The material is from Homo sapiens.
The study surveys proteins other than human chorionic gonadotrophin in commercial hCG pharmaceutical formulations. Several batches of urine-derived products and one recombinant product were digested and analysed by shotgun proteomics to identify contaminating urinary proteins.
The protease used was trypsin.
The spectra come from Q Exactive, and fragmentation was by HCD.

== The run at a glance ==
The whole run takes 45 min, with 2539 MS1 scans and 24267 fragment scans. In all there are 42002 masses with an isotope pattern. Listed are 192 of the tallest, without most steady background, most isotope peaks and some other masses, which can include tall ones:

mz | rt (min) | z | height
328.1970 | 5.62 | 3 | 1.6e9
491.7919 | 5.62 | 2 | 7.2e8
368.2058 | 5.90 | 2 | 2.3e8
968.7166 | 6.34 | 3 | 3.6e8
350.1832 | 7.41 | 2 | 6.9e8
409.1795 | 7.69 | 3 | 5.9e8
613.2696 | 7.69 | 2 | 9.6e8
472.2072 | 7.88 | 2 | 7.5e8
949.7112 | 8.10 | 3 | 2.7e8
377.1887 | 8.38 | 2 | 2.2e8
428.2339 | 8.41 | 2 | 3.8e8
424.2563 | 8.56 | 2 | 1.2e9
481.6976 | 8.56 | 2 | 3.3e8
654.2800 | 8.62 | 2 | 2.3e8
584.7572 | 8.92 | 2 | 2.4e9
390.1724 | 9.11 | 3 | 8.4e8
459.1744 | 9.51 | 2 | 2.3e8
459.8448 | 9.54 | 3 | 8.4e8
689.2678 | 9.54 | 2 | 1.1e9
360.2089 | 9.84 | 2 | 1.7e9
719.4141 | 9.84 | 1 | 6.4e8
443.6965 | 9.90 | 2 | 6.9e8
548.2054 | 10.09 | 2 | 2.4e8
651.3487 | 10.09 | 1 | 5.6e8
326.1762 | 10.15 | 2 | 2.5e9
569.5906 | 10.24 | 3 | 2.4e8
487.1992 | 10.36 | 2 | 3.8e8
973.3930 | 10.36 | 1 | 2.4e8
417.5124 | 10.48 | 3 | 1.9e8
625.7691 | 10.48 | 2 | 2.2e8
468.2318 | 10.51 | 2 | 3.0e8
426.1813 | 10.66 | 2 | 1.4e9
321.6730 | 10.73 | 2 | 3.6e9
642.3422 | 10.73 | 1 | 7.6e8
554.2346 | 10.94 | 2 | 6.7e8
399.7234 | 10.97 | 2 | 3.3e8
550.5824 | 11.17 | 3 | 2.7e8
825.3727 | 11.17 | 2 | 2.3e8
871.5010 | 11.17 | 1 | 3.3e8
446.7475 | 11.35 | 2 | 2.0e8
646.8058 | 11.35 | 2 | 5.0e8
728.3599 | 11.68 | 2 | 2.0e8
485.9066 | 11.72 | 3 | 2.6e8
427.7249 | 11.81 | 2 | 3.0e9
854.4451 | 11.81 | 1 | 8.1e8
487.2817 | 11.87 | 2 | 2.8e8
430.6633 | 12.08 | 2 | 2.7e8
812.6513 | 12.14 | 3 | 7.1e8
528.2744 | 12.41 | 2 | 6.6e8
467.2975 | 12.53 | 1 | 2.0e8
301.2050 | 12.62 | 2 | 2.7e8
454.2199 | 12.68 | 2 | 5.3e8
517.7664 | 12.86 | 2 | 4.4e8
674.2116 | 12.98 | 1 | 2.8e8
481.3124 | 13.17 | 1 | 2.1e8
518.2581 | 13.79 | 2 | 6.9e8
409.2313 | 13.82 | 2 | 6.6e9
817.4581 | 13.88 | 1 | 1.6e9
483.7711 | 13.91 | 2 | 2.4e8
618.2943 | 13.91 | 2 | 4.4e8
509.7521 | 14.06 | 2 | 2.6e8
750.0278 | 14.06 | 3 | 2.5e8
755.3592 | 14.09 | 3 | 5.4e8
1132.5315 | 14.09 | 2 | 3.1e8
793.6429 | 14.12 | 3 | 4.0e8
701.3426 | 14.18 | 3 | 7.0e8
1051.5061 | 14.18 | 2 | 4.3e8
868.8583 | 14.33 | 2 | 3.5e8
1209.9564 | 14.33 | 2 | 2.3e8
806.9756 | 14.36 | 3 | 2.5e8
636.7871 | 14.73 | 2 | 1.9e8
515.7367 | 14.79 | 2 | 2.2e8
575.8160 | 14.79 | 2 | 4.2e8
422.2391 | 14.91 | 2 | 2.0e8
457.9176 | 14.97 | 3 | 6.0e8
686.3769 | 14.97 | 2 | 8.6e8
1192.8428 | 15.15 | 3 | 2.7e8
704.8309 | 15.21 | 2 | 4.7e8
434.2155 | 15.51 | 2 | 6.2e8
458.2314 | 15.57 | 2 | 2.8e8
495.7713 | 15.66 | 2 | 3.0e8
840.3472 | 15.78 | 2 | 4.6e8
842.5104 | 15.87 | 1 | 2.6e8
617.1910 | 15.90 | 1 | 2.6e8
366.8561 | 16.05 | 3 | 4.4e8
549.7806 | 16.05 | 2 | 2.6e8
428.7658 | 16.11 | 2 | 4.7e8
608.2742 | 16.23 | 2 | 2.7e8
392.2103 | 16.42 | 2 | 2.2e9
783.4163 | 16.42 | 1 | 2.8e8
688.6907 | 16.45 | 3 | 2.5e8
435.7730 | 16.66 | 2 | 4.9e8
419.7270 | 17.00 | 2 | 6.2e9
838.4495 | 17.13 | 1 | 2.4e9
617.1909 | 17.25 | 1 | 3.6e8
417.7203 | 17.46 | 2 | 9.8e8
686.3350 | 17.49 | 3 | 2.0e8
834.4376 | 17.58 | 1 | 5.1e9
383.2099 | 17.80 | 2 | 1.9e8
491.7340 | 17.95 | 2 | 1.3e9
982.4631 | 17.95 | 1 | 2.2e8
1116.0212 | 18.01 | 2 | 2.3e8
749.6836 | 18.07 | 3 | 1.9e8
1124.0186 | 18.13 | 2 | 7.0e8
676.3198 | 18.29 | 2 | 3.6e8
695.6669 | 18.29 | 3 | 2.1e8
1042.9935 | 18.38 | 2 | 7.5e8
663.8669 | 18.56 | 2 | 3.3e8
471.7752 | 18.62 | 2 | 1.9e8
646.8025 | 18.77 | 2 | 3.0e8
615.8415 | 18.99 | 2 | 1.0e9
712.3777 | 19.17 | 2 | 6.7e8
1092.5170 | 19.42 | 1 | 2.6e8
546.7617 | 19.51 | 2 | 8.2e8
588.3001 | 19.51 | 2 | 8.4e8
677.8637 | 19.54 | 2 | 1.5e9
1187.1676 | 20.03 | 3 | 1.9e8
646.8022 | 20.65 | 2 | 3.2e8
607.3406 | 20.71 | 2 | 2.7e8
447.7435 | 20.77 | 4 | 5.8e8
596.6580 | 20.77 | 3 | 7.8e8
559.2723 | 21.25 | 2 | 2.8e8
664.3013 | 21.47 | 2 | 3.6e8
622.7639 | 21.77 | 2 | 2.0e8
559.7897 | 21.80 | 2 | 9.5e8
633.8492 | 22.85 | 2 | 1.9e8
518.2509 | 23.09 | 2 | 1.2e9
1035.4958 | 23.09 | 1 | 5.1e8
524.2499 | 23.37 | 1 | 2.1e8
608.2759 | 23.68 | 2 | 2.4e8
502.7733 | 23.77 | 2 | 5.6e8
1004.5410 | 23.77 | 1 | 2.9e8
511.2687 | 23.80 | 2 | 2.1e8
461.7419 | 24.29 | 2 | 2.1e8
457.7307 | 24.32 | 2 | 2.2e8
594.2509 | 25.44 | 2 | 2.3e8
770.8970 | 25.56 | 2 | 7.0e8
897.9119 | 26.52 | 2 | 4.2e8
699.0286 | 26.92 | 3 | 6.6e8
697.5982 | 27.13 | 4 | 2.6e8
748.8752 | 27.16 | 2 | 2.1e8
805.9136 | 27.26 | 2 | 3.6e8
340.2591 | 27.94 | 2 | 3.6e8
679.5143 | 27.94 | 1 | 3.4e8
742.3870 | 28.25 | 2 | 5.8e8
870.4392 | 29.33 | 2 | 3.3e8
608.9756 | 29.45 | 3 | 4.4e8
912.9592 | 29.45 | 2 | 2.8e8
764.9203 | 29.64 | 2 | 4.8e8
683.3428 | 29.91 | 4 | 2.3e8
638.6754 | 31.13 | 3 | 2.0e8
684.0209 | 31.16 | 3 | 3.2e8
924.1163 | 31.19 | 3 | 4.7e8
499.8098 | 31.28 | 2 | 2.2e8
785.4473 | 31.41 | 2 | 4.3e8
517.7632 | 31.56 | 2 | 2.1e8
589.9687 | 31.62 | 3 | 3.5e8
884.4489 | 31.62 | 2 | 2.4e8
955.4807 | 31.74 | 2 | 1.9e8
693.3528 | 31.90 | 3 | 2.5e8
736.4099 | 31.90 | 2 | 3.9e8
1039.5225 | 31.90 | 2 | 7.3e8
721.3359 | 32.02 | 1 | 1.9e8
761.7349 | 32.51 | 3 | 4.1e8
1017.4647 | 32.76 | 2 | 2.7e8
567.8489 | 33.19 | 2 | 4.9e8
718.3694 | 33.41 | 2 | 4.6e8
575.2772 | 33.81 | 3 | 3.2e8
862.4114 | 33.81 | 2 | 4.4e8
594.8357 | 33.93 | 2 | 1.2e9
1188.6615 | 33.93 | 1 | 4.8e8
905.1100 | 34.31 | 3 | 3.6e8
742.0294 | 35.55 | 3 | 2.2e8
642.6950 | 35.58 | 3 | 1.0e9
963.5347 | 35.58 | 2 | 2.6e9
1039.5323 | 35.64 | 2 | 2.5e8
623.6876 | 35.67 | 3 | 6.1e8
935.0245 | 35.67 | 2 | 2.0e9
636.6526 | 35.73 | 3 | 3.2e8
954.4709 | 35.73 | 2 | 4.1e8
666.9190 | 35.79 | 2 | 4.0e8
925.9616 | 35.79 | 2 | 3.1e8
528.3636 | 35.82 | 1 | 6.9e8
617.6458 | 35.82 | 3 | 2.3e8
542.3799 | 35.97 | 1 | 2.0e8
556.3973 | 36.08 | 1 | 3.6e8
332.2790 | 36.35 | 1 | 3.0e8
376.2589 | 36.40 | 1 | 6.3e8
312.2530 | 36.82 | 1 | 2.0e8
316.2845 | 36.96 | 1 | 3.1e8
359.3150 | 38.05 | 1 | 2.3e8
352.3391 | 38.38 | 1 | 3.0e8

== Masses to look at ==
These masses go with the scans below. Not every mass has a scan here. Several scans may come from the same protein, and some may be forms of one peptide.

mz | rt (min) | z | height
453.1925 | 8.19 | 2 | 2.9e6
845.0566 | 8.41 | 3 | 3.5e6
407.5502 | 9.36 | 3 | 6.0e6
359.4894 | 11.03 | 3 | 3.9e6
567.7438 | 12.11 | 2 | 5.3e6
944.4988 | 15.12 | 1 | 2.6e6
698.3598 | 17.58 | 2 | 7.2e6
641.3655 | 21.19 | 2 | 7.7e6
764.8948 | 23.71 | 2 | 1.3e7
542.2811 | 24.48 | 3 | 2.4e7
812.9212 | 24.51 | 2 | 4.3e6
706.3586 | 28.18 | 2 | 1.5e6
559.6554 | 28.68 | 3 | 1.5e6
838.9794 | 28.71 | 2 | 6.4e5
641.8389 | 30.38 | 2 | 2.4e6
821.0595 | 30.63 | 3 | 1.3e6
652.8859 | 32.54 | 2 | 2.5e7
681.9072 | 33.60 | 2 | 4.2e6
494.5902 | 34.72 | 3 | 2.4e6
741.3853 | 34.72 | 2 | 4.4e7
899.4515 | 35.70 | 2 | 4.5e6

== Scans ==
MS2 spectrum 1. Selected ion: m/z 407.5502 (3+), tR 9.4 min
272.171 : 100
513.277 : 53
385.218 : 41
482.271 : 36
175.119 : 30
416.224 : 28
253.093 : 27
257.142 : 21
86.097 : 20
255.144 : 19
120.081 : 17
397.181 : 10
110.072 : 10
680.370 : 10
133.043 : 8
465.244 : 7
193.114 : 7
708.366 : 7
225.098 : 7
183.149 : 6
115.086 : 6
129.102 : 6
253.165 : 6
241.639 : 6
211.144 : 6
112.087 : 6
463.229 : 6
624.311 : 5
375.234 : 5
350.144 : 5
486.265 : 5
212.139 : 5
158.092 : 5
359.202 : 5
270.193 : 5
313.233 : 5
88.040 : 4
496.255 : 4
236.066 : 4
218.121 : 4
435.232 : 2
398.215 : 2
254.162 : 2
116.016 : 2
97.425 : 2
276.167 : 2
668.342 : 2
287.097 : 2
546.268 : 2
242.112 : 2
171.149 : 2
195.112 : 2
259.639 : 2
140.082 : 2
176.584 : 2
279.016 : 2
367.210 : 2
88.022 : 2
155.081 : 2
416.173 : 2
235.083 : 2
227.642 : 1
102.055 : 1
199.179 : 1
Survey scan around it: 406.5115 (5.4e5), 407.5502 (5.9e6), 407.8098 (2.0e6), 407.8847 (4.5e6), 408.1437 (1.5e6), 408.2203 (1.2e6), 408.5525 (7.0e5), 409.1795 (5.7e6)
Fragment matches:
175.119 → y1 +R
272.171 → y2 +P
359.202 → y3 +S
416.224 → y4 +G
513.277 → y5 +P
257.142 → y5++
270.193 → b2 +LR
385.218 → b3 +D
193.114 → b3++
482.271 → b4 +P
241.639 → b4++
708.366 → b6 +PE
158.092 → y1-NH3
254.162 → y2-H2O
255.144 → y2-NH3
398.215 → y4-H2O
496.255 → y5-NH3
624.311 → y6-H2O
253.165 → b2-NH3
367.210 → b3-H2O
465.244 → b4-NH3
680.370 → a6
155.081 → internal-PG
195.112 → internal-PP
242.112 → internal-PGS
86.097 → Imm-L/I
88.040 → Imm-D
102.055 → Imm-E
112.087 → Imm-R-NH3
Proposed sequence: LRDPPEPGSPR
Confidence in the match: 99%
From: Macrophage colony-stimulating factor 1 (CSF1, P09603)

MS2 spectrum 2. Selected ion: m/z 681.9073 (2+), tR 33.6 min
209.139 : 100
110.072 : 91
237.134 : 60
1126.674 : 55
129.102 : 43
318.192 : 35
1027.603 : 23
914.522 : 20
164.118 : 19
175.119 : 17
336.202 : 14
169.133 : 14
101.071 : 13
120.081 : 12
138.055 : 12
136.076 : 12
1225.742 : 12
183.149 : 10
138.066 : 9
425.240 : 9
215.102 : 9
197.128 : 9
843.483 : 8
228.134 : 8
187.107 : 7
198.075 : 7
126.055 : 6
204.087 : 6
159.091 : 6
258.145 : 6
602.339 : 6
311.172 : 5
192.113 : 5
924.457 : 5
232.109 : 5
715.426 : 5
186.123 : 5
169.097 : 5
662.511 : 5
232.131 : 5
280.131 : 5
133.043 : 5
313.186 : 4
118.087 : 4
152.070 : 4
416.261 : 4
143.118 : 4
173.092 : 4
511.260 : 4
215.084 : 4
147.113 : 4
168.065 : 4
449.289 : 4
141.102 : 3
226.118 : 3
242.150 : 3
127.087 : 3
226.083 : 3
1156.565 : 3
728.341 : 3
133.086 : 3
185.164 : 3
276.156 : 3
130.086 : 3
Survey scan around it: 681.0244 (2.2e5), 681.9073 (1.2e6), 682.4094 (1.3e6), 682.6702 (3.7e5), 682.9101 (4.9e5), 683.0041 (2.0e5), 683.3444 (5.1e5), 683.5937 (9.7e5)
Fragment matches:
175.119 → y1 +R
416.261 → y4 +AGL
602.339 → y5 +W
715.426 → y6 +L
843.483 → y7 +Q
914.522 → y8 +A
1027.603 → y9 +L
1126.674 → y10 +V
1225.742 → y11 +V
237.134 → b2 +HV
336.202 → b3 +V
449.289 → b4 +L
318.192 → b3-H2O
209.139 → a2
242.150 → internal-QL
313.186 → internal-LAQ
101.071 → Imm-Q
110.072 → Imm-H
159.091 → Imm-W
Proposed sequence: HVVLAQLWAGLR
Confidence in the match: 99%
From: Interleukin-18-binding protein (IL18BP, O95998)

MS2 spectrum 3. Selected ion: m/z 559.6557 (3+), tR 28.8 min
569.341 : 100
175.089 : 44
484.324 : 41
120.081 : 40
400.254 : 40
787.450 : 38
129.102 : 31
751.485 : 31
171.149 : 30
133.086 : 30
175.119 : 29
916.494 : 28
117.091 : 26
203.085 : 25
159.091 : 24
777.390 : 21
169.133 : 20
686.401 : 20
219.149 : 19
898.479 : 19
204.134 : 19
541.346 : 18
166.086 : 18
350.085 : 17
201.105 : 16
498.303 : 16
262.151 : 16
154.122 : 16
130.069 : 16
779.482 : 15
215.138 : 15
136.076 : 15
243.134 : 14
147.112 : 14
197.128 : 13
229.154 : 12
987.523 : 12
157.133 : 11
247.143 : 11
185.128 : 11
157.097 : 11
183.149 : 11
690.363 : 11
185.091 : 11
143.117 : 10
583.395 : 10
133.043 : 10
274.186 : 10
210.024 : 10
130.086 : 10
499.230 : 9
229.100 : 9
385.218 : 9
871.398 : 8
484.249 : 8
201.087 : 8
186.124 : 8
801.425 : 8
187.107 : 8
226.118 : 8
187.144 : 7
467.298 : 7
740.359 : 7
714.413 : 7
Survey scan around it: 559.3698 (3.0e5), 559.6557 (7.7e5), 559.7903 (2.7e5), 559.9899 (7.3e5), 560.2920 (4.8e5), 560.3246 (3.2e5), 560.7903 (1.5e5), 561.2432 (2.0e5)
Fragment matches:
147.112 → y1 +K
204.134 → y2 +G
400.254 → y4 +PV
801.425 → y7 +SWQ
898.479 → y8 +P
385.218 → b3 +RVE
498.303 → b4 +L
569.341 → b5 +A
779.482 → b7 +PL
129.102 → y1-H2O
130.086 → y1-NH3
186.124 → y2-H2O
187.107 → y2-NH3
120.081 → b2-NH3++
541.346 → a5
751.485 → a7
499.230 → internal-PSWQ
159.091 → Imm-W
Proposed sequence: RVELAPLPSWQPVGK
Confidence in the match: 99%
From: Intercellular adhesion molecule 1 (ICAM1, P05362)

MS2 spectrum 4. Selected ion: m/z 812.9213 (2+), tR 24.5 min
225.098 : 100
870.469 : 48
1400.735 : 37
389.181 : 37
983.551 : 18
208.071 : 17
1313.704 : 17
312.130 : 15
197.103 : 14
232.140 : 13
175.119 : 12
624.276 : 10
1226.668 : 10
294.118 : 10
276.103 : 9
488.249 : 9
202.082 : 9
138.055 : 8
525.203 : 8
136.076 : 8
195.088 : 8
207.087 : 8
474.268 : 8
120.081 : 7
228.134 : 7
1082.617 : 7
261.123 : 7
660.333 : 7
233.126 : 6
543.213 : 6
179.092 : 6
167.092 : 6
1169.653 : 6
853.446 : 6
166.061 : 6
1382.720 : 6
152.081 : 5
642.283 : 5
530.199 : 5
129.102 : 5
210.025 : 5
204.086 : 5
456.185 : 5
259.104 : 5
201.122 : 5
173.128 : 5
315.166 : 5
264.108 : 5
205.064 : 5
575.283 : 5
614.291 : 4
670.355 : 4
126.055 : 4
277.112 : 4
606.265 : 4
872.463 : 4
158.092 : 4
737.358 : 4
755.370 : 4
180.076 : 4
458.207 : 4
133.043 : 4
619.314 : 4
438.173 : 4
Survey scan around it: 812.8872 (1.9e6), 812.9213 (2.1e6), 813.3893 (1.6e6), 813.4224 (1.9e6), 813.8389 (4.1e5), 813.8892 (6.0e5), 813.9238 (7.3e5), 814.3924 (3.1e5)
Fragment matches:
175.119 → y1 +R
232.140 → y2 +G
474.268 → y4 +LE
660.333 → y6 +GE
870.469 → y8 +PL
983.551 → y9 +L
1082.617 → y10 +V
1169.653 → y11 +S
1226.668 → y12 +G
1313.704 → y13 +S
1400.735 → y14 +S
225.098 → b2 +SH
312.130 → b3 +S
456.185 → b5 +SG
543.213 → b6 +S
642.283 → b7 +V
755.370 → b8 +L
158.092 → y1-NH3
853.446 → y8-NH3
1382.720 → y14-H2O
207.087 → b2-H2O
294.118 → b3-H2O
438.173 → b5-H2O
525.203 → b6-H2O
624.276 → b7-H2O
737.358 → b8-H2O
197.103 → a2
614.291 → a7
Proposed sequence: SHSSGSVLPLGELEGR
Confidence in the match: 99%
From: Macrophage colony-stimulating factor 1 (CSF1, P09603)

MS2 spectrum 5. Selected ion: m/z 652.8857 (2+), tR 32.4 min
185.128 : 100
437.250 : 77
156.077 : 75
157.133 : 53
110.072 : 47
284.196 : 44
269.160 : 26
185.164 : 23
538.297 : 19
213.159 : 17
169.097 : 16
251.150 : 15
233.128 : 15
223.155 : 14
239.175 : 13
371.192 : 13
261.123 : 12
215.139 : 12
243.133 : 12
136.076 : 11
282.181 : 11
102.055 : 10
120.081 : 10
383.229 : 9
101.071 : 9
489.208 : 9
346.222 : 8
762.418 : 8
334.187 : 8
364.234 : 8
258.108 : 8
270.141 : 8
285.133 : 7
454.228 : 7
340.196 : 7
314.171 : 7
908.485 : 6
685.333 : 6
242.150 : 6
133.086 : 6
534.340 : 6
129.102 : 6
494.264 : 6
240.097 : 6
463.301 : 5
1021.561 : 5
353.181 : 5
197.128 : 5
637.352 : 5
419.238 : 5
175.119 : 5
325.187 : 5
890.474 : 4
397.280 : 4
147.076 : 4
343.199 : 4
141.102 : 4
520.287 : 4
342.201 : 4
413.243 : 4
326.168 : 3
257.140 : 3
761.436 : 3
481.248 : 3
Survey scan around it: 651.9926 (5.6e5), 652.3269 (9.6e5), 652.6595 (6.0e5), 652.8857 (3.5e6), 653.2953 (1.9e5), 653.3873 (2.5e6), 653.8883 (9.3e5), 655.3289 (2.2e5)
Fragment matches:
156.077 → y1 +H
269.160 → y2 +L
340.196 → y3 +A
437.250 → y4 +P
538.297 → y5 +T
908.485 → y8 +EQL
1021.561 → y9 +L
185.128 → b2 +AL
284.196 → b3 +V
397.280 → b4 +L
251.150 → y2-H2O
419.238 → y4-H2O
520.287 → y5-H2O
761.436 → y7-H2O
762.418 → y7-NH3
890.474 → y8-H2O
637.352 → b6-NH3
157.133 → a2
141.102 → internal-PA-CO
169.097 → internal-PA
185.164 → internal-LV-CO
197.128 → internal-LT-H2O
213.159 → internal-LV
215.139 → internal-LT
240.097 → internal-EQ-H2O
242.150 → internal-QL
243.133 → internal-LE
258.108 → internal-EQ
282.181 → internal-PAL
325.187 → internal-QLT-H2O
342.201 → internal-VLE
343.199 → internal-QLT
353.181 → internal-LEQ-H2O
371.192 → internal-LEQ
383.229 → internal-LTPA
101.071 → Imm-Q
102.055 → Imm-E
110.072 → Imm-H
Proposed sequence: ALVLEQLTPALH
Confidence in the match: 99%
From: Interleukin-18-binding protein (IL18BP, O95998)

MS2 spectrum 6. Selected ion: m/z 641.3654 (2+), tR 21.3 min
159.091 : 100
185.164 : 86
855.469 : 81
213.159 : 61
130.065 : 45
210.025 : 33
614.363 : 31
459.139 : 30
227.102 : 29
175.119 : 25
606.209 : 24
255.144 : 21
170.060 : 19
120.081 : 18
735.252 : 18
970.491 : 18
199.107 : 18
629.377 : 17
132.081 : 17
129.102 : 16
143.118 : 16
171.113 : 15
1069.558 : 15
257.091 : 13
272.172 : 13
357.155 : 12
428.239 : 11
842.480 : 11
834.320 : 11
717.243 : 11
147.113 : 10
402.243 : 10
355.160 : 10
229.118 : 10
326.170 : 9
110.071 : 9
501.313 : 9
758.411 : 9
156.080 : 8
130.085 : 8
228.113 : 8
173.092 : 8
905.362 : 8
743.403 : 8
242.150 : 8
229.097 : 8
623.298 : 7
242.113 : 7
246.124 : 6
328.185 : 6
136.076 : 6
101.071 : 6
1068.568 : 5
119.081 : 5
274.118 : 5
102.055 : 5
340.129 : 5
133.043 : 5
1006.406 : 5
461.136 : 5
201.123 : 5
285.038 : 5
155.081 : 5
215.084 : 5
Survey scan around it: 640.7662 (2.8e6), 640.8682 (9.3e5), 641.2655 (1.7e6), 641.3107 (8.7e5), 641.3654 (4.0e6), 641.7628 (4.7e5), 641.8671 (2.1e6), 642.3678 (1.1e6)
Fragment matches:
175.119 → y1 +R
402.243 → y3 +VQ
501.313 → y4 +V
629.377 → y5 +Q
758.411 → y6 +E
855.469 → y7 +P
428.239 → y7++
970.491 → y8 +D
1069.558 → y9 +V
213.159 → b2 +VL
185.164 → a2
328.185 → internal-LVD
355.160 → internal-PEQ
101.071 → Imm-Q
102.055 → Imm-E
Proposed sequence: VLVDPEQVVQR
Confidence in the match: 99%
From: Interleukin-18-binding protein (IL18BP, O95998)

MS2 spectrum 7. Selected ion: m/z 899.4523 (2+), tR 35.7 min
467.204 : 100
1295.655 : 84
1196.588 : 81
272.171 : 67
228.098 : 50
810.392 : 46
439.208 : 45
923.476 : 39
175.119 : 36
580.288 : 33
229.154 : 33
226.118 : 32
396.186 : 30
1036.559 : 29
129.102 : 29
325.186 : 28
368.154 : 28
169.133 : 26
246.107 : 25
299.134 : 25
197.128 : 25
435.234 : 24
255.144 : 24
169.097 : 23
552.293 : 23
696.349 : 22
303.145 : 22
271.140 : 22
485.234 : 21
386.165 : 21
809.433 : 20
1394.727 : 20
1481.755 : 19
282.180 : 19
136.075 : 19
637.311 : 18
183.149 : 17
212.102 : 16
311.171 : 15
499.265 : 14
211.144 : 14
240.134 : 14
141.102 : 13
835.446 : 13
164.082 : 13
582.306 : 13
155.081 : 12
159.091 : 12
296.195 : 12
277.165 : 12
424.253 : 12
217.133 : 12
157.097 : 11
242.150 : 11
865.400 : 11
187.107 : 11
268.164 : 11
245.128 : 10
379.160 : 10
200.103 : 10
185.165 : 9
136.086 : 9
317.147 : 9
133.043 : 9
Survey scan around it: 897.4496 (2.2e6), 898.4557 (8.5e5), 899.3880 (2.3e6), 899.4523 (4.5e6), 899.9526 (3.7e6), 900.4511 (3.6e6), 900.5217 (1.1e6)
Fragment matches:
175.119 → y1 +R
272.171 → y2 +P
435.234 → y3 +Y
582.306 → y4 +F
696.349 → y5 +N
810.392 → y6 +N
923.476 → y7 +L
1036.559 → y8 +L
1196.588 → y9 +C(+57.02)
1295.655 → y10 +V
1394.727 → y11 +V
1481.755 → y12 +S
246.107 → b3 +SGT
317.147 → b4 +A
255.144 → y2-NH3
228.098 → b3-H2O
299.134 → b4-H2O
386.165 → b5-H2O
485.234 → b6-H2O
169.097 → internal-SV-H2O
187.107 → internal-SV
133.043 → Imm-C(cam)
136.075 → Imm-Y
Proposed sequence: SGTASVVC(+57.02)LLNNFYPR
Confidence in the match: 99%
From: Immunoglobulin kappa constant (IGKC, P01834) (or a close relative)

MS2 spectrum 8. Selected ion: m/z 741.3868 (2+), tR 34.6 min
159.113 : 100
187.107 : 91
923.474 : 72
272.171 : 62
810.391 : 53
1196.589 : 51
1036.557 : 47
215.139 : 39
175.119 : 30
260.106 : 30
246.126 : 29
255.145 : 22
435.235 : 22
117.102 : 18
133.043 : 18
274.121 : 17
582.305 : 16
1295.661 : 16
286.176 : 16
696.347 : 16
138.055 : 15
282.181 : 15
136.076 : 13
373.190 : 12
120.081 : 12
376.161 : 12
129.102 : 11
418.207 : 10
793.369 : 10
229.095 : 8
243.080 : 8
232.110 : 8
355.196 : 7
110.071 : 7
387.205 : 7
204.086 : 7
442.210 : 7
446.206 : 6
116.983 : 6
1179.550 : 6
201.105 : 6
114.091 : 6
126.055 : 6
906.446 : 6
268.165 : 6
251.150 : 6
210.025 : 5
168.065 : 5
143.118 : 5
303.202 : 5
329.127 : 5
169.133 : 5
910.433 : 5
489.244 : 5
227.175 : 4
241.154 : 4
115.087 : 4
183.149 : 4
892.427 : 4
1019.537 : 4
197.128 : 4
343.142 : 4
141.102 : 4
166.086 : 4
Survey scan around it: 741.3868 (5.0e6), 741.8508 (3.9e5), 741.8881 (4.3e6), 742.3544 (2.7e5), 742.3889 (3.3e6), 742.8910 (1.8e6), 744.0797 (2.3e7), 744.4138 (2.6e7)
Relative to scan 7, the neutral mass is about 316.13 Da lighter. The peaks in common include that scan's y3, y4, y5, y6, y7, y8, y9 and y10.
Fragment matches:
175.119 → y1 +R
272.171 → y2 +P
435.235 → y3 +Y
582.305 → y4 +F
696.347 → y5 +N
810.391 → y6 +N
923.474 → y7 +L
1036.557 → y8 +L
1196.589 → y9 +C(+57.02)
1295.661 → y10 +V
187.107 → b2 +SV
286.176 → b3 +V
446.206 → b4 +C(+57.02)
255.145 → y2-NH3
418.207 → y3-NH3
793.369 → y6-NH3
906.446 → y7-NH3
1019.537 → y8-NH3
268.165 → b3-H2O
159.113 → a2
227.175 → internal-LL
229.095 → internal-NN
232.110 → internal-VC(+57.02)-CO
246.126 → internal-C(+57.02)L-CO
260.106 → internal-VC(+57.02)
274.121 → internal-C(+57.02)L
373.190 → internal-VC(+57.02)L
376.161 → internal-NNF
387.205 → internal-C(+57.02)LL
489.244 → internal-LNNF
120.081 → Imm-F
133.043 → Imm-C(cam)
136.076 → Imm-Y
Proposed sequence: SVVC(+57.02)LLNNFYPR
Confidence in the match: 99%
From: Immunoglobulin kappa constant (IGKC, P01834) (or a close relative)

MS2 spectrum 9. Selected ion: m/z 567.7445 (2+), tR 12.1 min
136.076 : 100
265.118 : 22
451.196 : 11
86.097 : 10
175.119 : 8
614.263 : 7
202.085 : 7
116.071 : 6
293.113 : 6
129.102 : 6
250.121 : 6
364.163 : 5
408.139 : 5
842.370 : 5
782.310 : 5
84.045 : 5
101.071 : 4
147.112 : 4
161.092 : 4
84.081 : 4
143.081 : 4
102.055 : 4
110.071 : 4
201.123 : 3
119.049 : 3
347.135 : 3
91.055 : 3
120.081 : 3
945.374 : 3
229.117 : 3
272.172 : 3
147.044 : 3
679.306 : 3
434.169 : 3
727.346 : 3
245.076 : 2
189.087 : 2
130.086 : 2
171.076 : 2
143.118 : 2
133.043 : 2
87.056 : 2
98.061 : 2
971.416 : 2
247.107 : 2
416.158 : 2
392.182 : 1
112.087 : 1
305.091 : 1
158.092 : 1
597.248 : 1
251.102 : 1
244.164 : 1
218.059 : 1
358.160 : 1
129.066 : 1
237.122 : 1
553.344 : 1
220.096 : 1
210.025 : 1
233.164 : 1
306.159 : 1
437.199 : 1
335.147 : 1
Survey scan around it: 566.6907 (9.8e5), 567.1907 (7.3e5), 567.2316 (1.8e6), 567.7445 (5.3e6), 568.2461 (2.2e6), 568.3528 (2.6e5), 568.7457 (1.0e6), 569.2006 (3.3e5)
Fragment matches:
147.112 → y1 +K
250.121 → y2 +C
364.163 → y3 +N
451.196 → y4 +S
614.263 → y5 +Y
727.346 → y6 +L
842.370 → y7 +D
971.416 → y8 +E
293.113 → b2 +YE
408.139 → b3 +D
129.102 → y1-H2O
130.086 → y1-NH3
347.135 → y3-NH3
434.169 → y4-NH3
265.118 → a2
201.123 → internal-DL-CO
218.059 → internal-NC
229.117 → internal-DL
245.076 → internal-ED
251.102 → internal-YS
305.091 → internal-SNC
358.160 → internal-EDL
392.182 → internal-DLY
84.045 → Imm-E-H2O
84.081 → Imm-K-NH3
86.097 → Imm-L/I
87.056 → Imm-N
102.055 → Imm-E
136.076 → Imm-Y
Proposed sequence: YEDLYSNCK
Confidence in the match: 99%
From: Cysteine-rich secretory protein 3 (CRISP3, P54108)

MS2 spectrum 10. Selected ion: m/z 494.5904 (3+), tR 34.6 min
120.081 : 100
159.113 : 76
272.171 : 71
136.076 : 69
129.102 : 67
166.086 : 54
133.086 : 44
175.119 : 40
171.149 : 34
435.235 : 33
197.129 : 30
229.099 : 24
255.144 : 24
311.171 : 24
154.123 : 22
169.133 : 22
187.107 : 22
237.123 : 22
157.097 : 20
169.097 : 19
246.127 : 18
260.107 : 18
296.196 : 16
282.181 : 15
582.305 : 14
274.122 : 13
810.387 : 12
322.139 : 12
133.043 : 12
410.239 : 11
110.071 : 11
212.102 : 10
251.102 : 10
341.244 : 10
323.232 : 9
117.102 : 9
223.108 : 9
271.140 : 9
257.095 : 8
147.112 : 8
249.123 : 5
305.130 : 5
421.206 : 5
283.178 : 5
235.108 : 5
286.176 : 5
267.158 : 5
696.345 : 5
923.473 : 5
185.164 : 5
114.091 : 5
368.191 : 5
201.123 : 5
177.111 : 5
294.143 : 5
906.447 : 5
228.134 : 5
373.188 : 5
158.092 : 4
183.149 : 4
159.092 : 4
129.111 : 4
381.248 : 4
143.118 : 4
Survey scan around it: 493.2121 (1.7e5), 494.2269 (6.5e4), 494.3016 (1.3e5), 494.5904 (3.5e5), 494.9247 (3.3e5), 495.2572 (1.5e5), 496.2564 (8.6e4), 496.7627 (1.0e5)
The same neutral mass as scan 8, at another charge and at about the same time. The peaks in common include that scan's b3, y1, y2, y3, y4, y5, y6 and y7.
Fragment matches:
175.119 → y1 +R
272.171 → y2 +P
435.235 → y3 +Y
582.305 → y4 +F
696.345 → y5 +N
810.387 → y6 +N
923.473 → y7 +L
187.107 → b2 +SV
286.176 → b3 +V
158.092 → y1-NH3
255.144 → y2-NH3
906.447 → y7-NH3
169.097 → b2-H2O
159.113 → a2
228.134 → internal-LN
246.127 → internal-C(+57.02)L-CO
260.107 → internal-VC(+57.02)
274.122 → internal-C(+57.02)L
373.188 → internal-VC(+57.02)L
120.081 → Imm-F
133.043 → Imm-C(cam)
136.076 → Imm-Y
Proposed sequence: SVVC(+57.02)LLNNFYPR
Confidence in the match: 99%
From: Immunoglobulin kappa constant (IGKC, P01834) (or a close relative)

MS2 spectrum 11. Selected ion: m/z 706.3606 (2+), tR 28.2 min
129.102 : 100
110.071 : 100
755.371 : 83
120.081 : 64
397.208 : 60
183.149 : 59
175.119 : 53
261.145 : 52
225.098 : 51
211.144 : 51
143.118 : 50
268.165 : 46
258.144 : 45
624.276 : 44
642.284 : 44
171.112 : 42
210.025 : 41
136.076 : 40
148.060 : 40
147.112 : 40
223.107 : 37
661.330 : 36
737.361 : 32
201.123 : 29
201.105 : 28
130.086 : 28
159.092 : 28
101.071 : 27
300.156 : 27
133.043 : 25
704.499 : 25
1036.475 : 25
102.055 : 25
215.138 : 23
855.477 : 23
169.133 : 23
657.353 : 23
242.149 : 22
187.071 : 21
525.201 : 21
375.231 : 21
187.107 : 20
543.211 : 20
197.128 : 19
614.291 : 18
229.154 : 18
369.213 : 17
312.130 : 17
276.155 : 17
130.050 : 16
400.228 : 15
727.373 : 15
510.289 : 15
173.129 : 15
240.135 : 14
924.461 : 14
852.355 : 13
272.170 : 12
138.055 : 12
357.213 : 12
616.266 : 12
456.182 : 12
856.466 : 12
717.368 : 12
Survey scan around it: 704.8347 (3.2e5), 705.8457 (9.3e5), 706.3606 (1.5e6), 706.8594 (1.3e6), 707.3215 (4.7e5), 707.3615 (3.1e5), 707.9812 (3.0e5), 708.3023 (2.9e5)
Relative to scan 4, this peptide measures about 213.12 Da lighter. Recurring here: that scan's b2, b3, b5, b6, b7 and b8. Shifted by that mass: that scan's y4 to 261.145 (y2 here).
Fragment matches:
148.060 → y1 +E
261.145 → y2 +L
225.098 → b2 +SH
312.130 → b3 +S
456.182 → b5 +SG
543.211 → b6 +S
642.284 → b7 +V
755.371 → b8 +L
130.050 → y1-H2O
525.201 → b6-H2O
624.276 → b7-H2O
737.361 → b8-H2O
614.291 → a7
727.373 → a8
268.165 → internal-PLG
300.156 → internal-LGE
357.213 → internal-GSVL
397.208 → internal-PLGE
510.289 → internal-PLGEL
102.055 → Imm-E
110.071 → Imm-H
Proposed sequence: SHSSGSVLPLGELE
Confidence in the match: 99%
From: Macrophage colony-stimulating factor 1 (CSF1, P09603)

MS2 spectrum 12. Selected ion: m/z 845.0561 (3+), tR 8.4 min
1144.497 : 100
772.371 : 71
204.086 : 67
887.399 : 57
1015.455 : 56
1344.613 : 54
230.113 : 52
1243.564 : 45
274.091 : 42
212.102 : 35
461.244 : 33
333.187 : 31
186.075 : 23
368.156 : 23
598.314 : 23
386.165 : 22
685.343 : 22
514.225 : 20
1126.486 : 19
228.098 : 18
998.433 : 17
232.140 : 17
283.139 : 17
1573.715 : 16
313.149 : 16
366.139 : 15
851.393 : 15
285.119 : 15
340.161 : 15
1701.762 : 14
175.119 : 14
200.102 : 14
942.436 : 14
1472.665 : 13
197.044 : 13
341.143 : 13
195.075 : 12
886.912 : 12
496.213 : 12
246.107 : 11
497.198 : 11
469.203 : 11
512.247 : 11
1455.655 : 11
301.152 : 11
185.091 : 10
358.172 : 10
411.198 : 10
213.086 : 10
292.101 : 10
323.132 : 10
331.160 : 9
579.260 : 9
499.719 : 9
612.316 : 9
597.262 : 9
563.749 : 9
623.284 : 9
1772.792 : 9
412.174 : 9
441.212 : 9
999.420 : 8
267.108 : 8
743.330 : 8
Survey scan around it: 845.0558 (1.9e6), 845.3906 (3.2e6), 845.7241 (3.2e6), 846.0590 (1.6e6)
Fragment matches:
175.119 → y1 +R
232.140 → y2 +G
333.187 → y3 +T
461.244 → y4 +Q
598.314 → y5 +H
685.343 → y6 +S
772.371 → y7 +S
887.399 → y8 +D
1015.455 → y9 +Q
1144.497 → y10 +E
1243.564 → y11 +V
1344.613 → y12 +T
1472.665 → y13 +Q
1573.715 → y14 +T
1701.762 → y16 +GA
851.393 → y16++
1772.792 → y17 +A
886.912 → y17++
246.107 → b3 +TGS
998.433 → y9-NH3
499.719 → y9-NH3++
1126.486 → y10-H2O
563.749 → y10-H2O++
1455.655 → y13-NH3
228.098 → b3-H2O
285.119 → b4-H2O
386.165 → b5-H2O
514.225 → b6-H2O
743.330 → b8-H2O
942.436 → b11-H2O
200.102 → internal-QA
212.102 → internal-TQ-H2O
230.113 → internal-TQ
283.139 → internal-TQA-H2O
301.152 → internal-TQA
313.149 → internal-TQT-H2O
331.160 → internal-TQT
340.161 → internal-QTQ-H2O
358.172 → internal-QTQ
Proposed sequence: TGSGTQTQAGATQTVEQDSSHQTGR
Confidence in the match: 99%
From: Cornulin (CRNN, Q9UBG3)

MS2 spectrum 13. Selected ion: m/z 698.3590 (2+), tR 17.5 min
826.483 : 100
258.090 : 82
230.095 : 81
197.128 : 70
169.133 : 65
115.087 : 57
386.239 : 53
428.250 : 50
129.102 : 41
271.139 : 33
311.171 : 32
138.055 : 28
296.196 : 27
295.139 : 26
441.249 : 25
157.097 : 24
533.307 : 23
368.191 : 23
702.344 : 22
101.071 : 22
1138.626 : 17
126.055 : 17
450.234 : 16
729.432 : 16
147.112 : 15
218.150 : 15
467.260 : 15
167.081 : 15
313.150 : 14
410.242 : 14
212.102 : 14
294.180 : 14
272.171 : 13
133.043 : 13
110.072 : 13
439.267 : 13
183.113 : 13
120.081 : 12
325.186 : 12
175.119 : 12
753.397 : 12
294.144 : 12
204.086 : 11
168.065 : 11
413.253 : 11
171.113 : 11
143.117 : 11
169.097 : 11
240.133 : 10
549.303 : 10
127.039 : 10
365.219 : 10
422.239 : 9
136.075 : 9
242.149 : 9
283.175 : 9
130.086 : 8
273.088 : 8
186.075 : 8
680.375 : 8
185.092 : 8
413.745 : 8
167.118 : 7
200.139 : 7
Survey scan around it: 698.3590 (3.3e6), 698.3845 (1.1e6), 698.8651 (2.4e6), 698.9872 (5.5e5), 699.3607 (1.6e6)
Fragment matches:
147.112 → y1 +K
218.150 → y2 +A
386.239 → y4 +PA
533.307 → y5 +F
729.432 → y7 +PV
365.219 → y7++
826.483 → y8 +P
413.745 → y8++
1138.626 → y11 +PSQ
258.090 → b2 +PC(+57.02)
129.102 → y1-H2O
130.086 → y1-NH3
200.139 → y2-H2O
230.095 → a2
240.133 → internal-PAA
294.180 → internal-PPV
295.139 → internal-PSQ-H2O
313.150 → internal-PSQ
422.239 → internal-QPPV
441.249 → internal-PPVF
101.071 → Imm-Q
120.081 → Imm-F
133.043 → Imm-C(cam)
Proposed sequence: PC(+57.02)PSQPPVFPAAK
Confidence in the match: 99%
From: Interleukin-18-binding protein (IL18BP, O95998)

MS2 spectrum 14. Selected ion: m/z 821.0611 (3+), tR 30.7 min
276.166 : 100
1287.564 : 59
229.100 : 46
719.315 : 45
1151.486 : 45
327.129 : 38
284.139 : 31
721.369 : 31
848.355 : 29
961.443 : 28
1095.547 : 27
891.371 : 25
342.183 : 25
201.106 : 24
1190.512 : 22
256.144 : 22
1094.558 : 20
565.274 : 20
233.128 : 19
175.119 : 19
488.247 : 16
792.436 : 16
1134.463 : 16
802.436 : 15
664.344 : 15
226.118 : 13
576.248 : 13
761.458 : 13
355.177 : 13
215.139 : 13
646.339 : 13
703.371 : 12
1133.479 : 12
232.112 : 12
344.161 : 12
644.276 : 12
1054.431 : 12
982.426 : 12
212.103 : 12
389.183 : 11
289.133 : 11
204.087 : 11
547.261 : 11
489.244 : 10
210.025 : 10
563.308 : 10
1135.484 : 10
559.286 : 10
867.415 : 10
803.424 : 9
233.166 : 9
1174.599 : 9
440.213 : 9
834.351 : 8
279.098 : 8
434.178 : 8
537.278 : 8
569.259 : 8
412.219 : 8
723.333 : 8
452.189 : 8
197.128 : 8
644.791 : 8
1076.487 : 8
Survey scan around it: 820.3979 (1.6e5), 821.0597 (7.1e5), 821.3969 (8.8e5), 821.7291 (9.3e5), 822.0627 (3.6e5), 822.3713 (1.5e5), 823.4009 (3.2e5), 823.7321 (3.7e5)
Fragment matches:
175.119 → y1 +R
276.166 → y2 +T
488.247 → y4 +PD
559.286 → y5 +A
719.315 → y7 +GC
848.355 → y8 +E
961.443 → y9 +L
1133.479 → y11 +GD
1190.512 → y12 +G
1287.564 → y13 +P
452.189 → b5
565.274 → b6 +L
664.344 → b7 +V
721.369 → b8 +G
1174.599 → b12
434.178 → b5-H2O
547.261 → b6-H2O
646.339 → b7-H2O
537.278 → a6
197.128 → internal-VP
212.103 → internal-PGG
226.118 → internal-APG
256.144 → internal-PW-CO
284.139 → internal-PW
327.129 → internal-PGGD
355.177 → internal-PWA
440.213 → internal-PGGDL
569.259 → internal-PGGDLE
Proposed sequence: EGAHGLVGVPWAPGGDLEGCAPDTR
Confidence in the match: 99%
From: E3 ubiquitin-protein ligase RNF149 (RNF149, Q8NC42)

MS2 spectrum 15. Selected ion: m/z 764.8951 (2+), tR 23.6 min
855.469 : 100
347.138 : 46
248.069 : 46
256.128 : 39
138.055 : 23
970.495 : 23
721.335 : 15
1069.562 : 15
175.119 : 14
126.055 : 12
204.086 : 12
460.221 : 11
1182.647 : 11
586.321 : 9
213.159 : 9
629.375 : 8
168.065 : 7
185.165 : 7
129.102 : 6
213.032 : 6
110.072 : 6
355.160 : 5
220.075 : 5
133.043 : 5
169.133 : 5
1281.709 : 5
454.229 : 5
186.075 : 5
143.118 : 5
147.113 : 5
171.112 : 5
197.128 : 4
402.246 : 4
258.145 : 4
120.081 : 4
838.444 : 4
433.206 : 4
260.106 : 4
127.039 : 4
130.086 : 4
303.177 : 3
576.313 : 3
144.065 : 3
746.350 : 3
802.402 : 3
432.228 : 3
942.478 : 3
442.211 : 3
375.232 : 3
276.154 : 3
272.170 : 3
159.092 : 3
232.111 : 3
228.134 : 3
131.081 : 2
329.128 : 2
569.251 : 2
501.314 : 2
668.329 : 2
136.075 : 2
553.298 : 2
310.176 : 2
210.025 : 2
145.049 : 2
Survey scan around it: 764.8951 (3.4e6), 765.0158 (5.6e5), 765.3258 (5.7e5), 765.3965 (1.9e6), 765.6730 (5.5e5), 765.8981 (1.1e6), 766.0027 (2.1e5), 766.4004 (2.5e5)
Compared with scan 6, this peptide measures about 247.06 Da heavier. Recurring here: that scan's y1, y3, y4, y5, y7, y8 and y9. Shifted by that mass: that scan's b2 to 460.221 (b4 here).
Fragment matches:
175.119 → y1 +R
303.177 → y2 +Q
402.246 → y3 +V
501.314 → y4 +V
629.375 → y5 +Q
855.469 → y7 +PE
970.495 → y8 +D
1069.562 → y9 +V
1182.647 → y10 +L
1281.709 → y11 +V
248.069 → b2 +SC(+57.02)
347.138 → b3 +V
460.221 → b4 +L
838.444 → y7-NH3
329.128 → b3-H2O
442.211 → b4-H2O
220.075 → a2
432.228 → a4
185.165 → internal-VL-CO
213.159 → internal-VL
228.134 → internal-QV
232.111 → internal-C(+57.02)V-CO
260.106 → internal-C(+57.02)V
355.160 → internal-PEQ
454.229 → internal-PEQV
553.298 → internal-PEQVV
133.043 → Imm-C(cam)
Proposed sequence: SC(+57.02)VLVDPEQVVQR
Confidence in the match: 99%
From: Interleukin-18-binding protein (IL18BP, O95998)

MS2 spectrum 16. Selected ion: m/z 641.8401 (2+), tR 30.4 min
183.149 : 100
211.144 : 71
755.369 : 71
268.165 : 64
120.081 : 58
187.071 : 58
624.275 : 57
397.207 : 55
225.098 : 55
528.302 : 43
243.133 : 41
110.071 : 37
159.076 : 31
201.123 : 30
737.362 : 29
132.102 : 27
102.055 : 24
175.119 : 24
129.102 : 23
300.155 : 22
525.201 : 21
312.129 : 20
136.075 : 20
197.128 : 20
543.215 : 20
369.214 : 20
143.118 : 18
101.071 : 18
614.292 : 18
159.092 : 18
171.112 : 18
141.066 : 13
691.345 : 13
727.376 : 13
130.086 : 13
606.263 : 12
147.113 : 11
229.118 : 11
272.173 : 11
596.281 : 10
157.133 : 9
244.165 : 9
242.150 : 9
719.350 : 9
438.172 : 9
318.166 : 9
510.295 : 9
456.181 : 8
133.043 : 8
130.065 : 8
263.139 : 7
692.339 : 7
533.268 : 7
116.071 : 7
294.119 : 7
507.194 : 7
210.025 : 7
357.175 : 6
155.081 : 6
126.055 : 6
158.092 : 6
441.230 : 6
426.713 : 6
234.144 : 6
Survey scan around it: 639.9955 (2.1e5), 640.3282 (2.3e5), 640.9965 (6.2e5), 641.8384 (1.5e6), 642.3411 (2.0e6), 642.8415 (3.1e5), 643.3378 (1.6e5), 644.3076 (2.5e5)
Compared with scan 11, this peptide measures about 129.04 Da lighter. Shared peaks include that scan's b2, b3, b5, b6 and b8. Shifted by that mass: that scan's y2 to 132.102 (y1 here).
Fragment matches:
132.102 → y1 +L
318.166 → y3 +GE
528.302 → y5 +PL
225.098 → b2 +SH
312.129 → b3 +S
456.181 → b5 +SG
543.215 → b6 +S
755.369 → b8 +VL
426.713 → b9++ +P
243.133 → y2-H2O
300.155 → y3-H2O
510.295 → y5-H2O
294.119 → b3-H2O
438.172 → b5-H2O
525.201 → b6-H2O
624.275 → b7-H2O
737.362 → b8-H2O
727.376 → a8
268.165 → internal-PLG
397.207 → internal-PLGE
102.055 → Imm-E
110.071 → Imm-H
Proposed sequence: SHSSGSVLPLGEL
Confidence in the match: 99%
From: Macrophage colony-stimulating factor 1 (CSF1, P09603)

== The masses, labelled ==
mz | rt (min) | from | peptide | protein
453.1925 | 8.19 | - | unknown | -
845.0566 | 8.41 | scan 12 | TGSGTQTQAGATQTVEQDSSHQTGR | CRNN
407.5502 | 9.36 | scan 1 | LRDPPEPGSPR | CSF1
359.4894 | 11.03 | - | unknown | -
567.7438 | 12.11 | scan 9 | YEDLYSNCK | CRISP3
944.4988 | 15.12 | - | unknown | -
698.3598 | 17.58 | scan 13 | PC(+57.02)PSQPPVFPAAK | IL18BP
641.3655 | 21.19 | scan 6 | VLVDPEQVVQR | IL18BP
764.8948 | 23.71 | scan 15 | SC(+57.02)VLVDPEQVVQR | IL18BP
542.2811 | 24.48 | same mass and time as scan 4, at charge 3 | SHSSGSVLPLGELEGR | CSF1
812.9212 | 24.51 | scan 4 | SHSSGSVLPLGELEGR | CSF1
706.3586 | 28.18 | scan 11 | SHSSGSVLPLGELE | CSF1
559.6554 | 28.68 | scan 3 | RVELAPLPSWQPVGK | ICAM1
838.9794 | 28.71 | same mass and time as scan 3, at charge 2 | RVELAPLPSWQPVGK | ICAM1
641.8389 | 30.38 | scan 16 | SHSSGSVLPLGEL | CSF1
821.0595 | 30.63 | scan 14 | EGAHGLVGVPWAPGGDLEGCAPDTR | RNF149
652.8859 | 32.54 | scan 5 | ALVLEQLTPALH | IL18BP
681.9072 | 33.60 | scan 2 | HVVLAQLWAGLR | IL18BP
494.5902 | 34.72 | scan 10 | SVVC(+57.02)LLNNFYPR | IGKC (or a close relative)
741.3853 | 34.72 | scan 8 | SVVC(+57.02)LLNNFYPR | IGKC (or a close relative)
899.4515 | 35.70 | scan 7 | SGTASVVC(+57.02)LLNNFYPR | IGKC (or a close relative)

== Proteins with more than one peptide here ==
- Scans 1, 4, 11 and 16: 4 peptides of Macrophage colony-stimulating factor 1 (CSF1, P09603). These scans cover residues 394-404 and 428-443 of its 554 residues.
- Scans 2, 5, 6, 13 and 15: 5 peptides of Interleukin-18-binding protein (IL18BP, O95998). These scans cover residues 50-62, 133-144 and 149-173 of its 194 residues.
- Scans 7, 8 and 10: 2 peptides of Immunoglobulin kappa constant (IGKC, P01834). These scans cover residues 20-35 of its 107 residues. Each could also come from a close relative.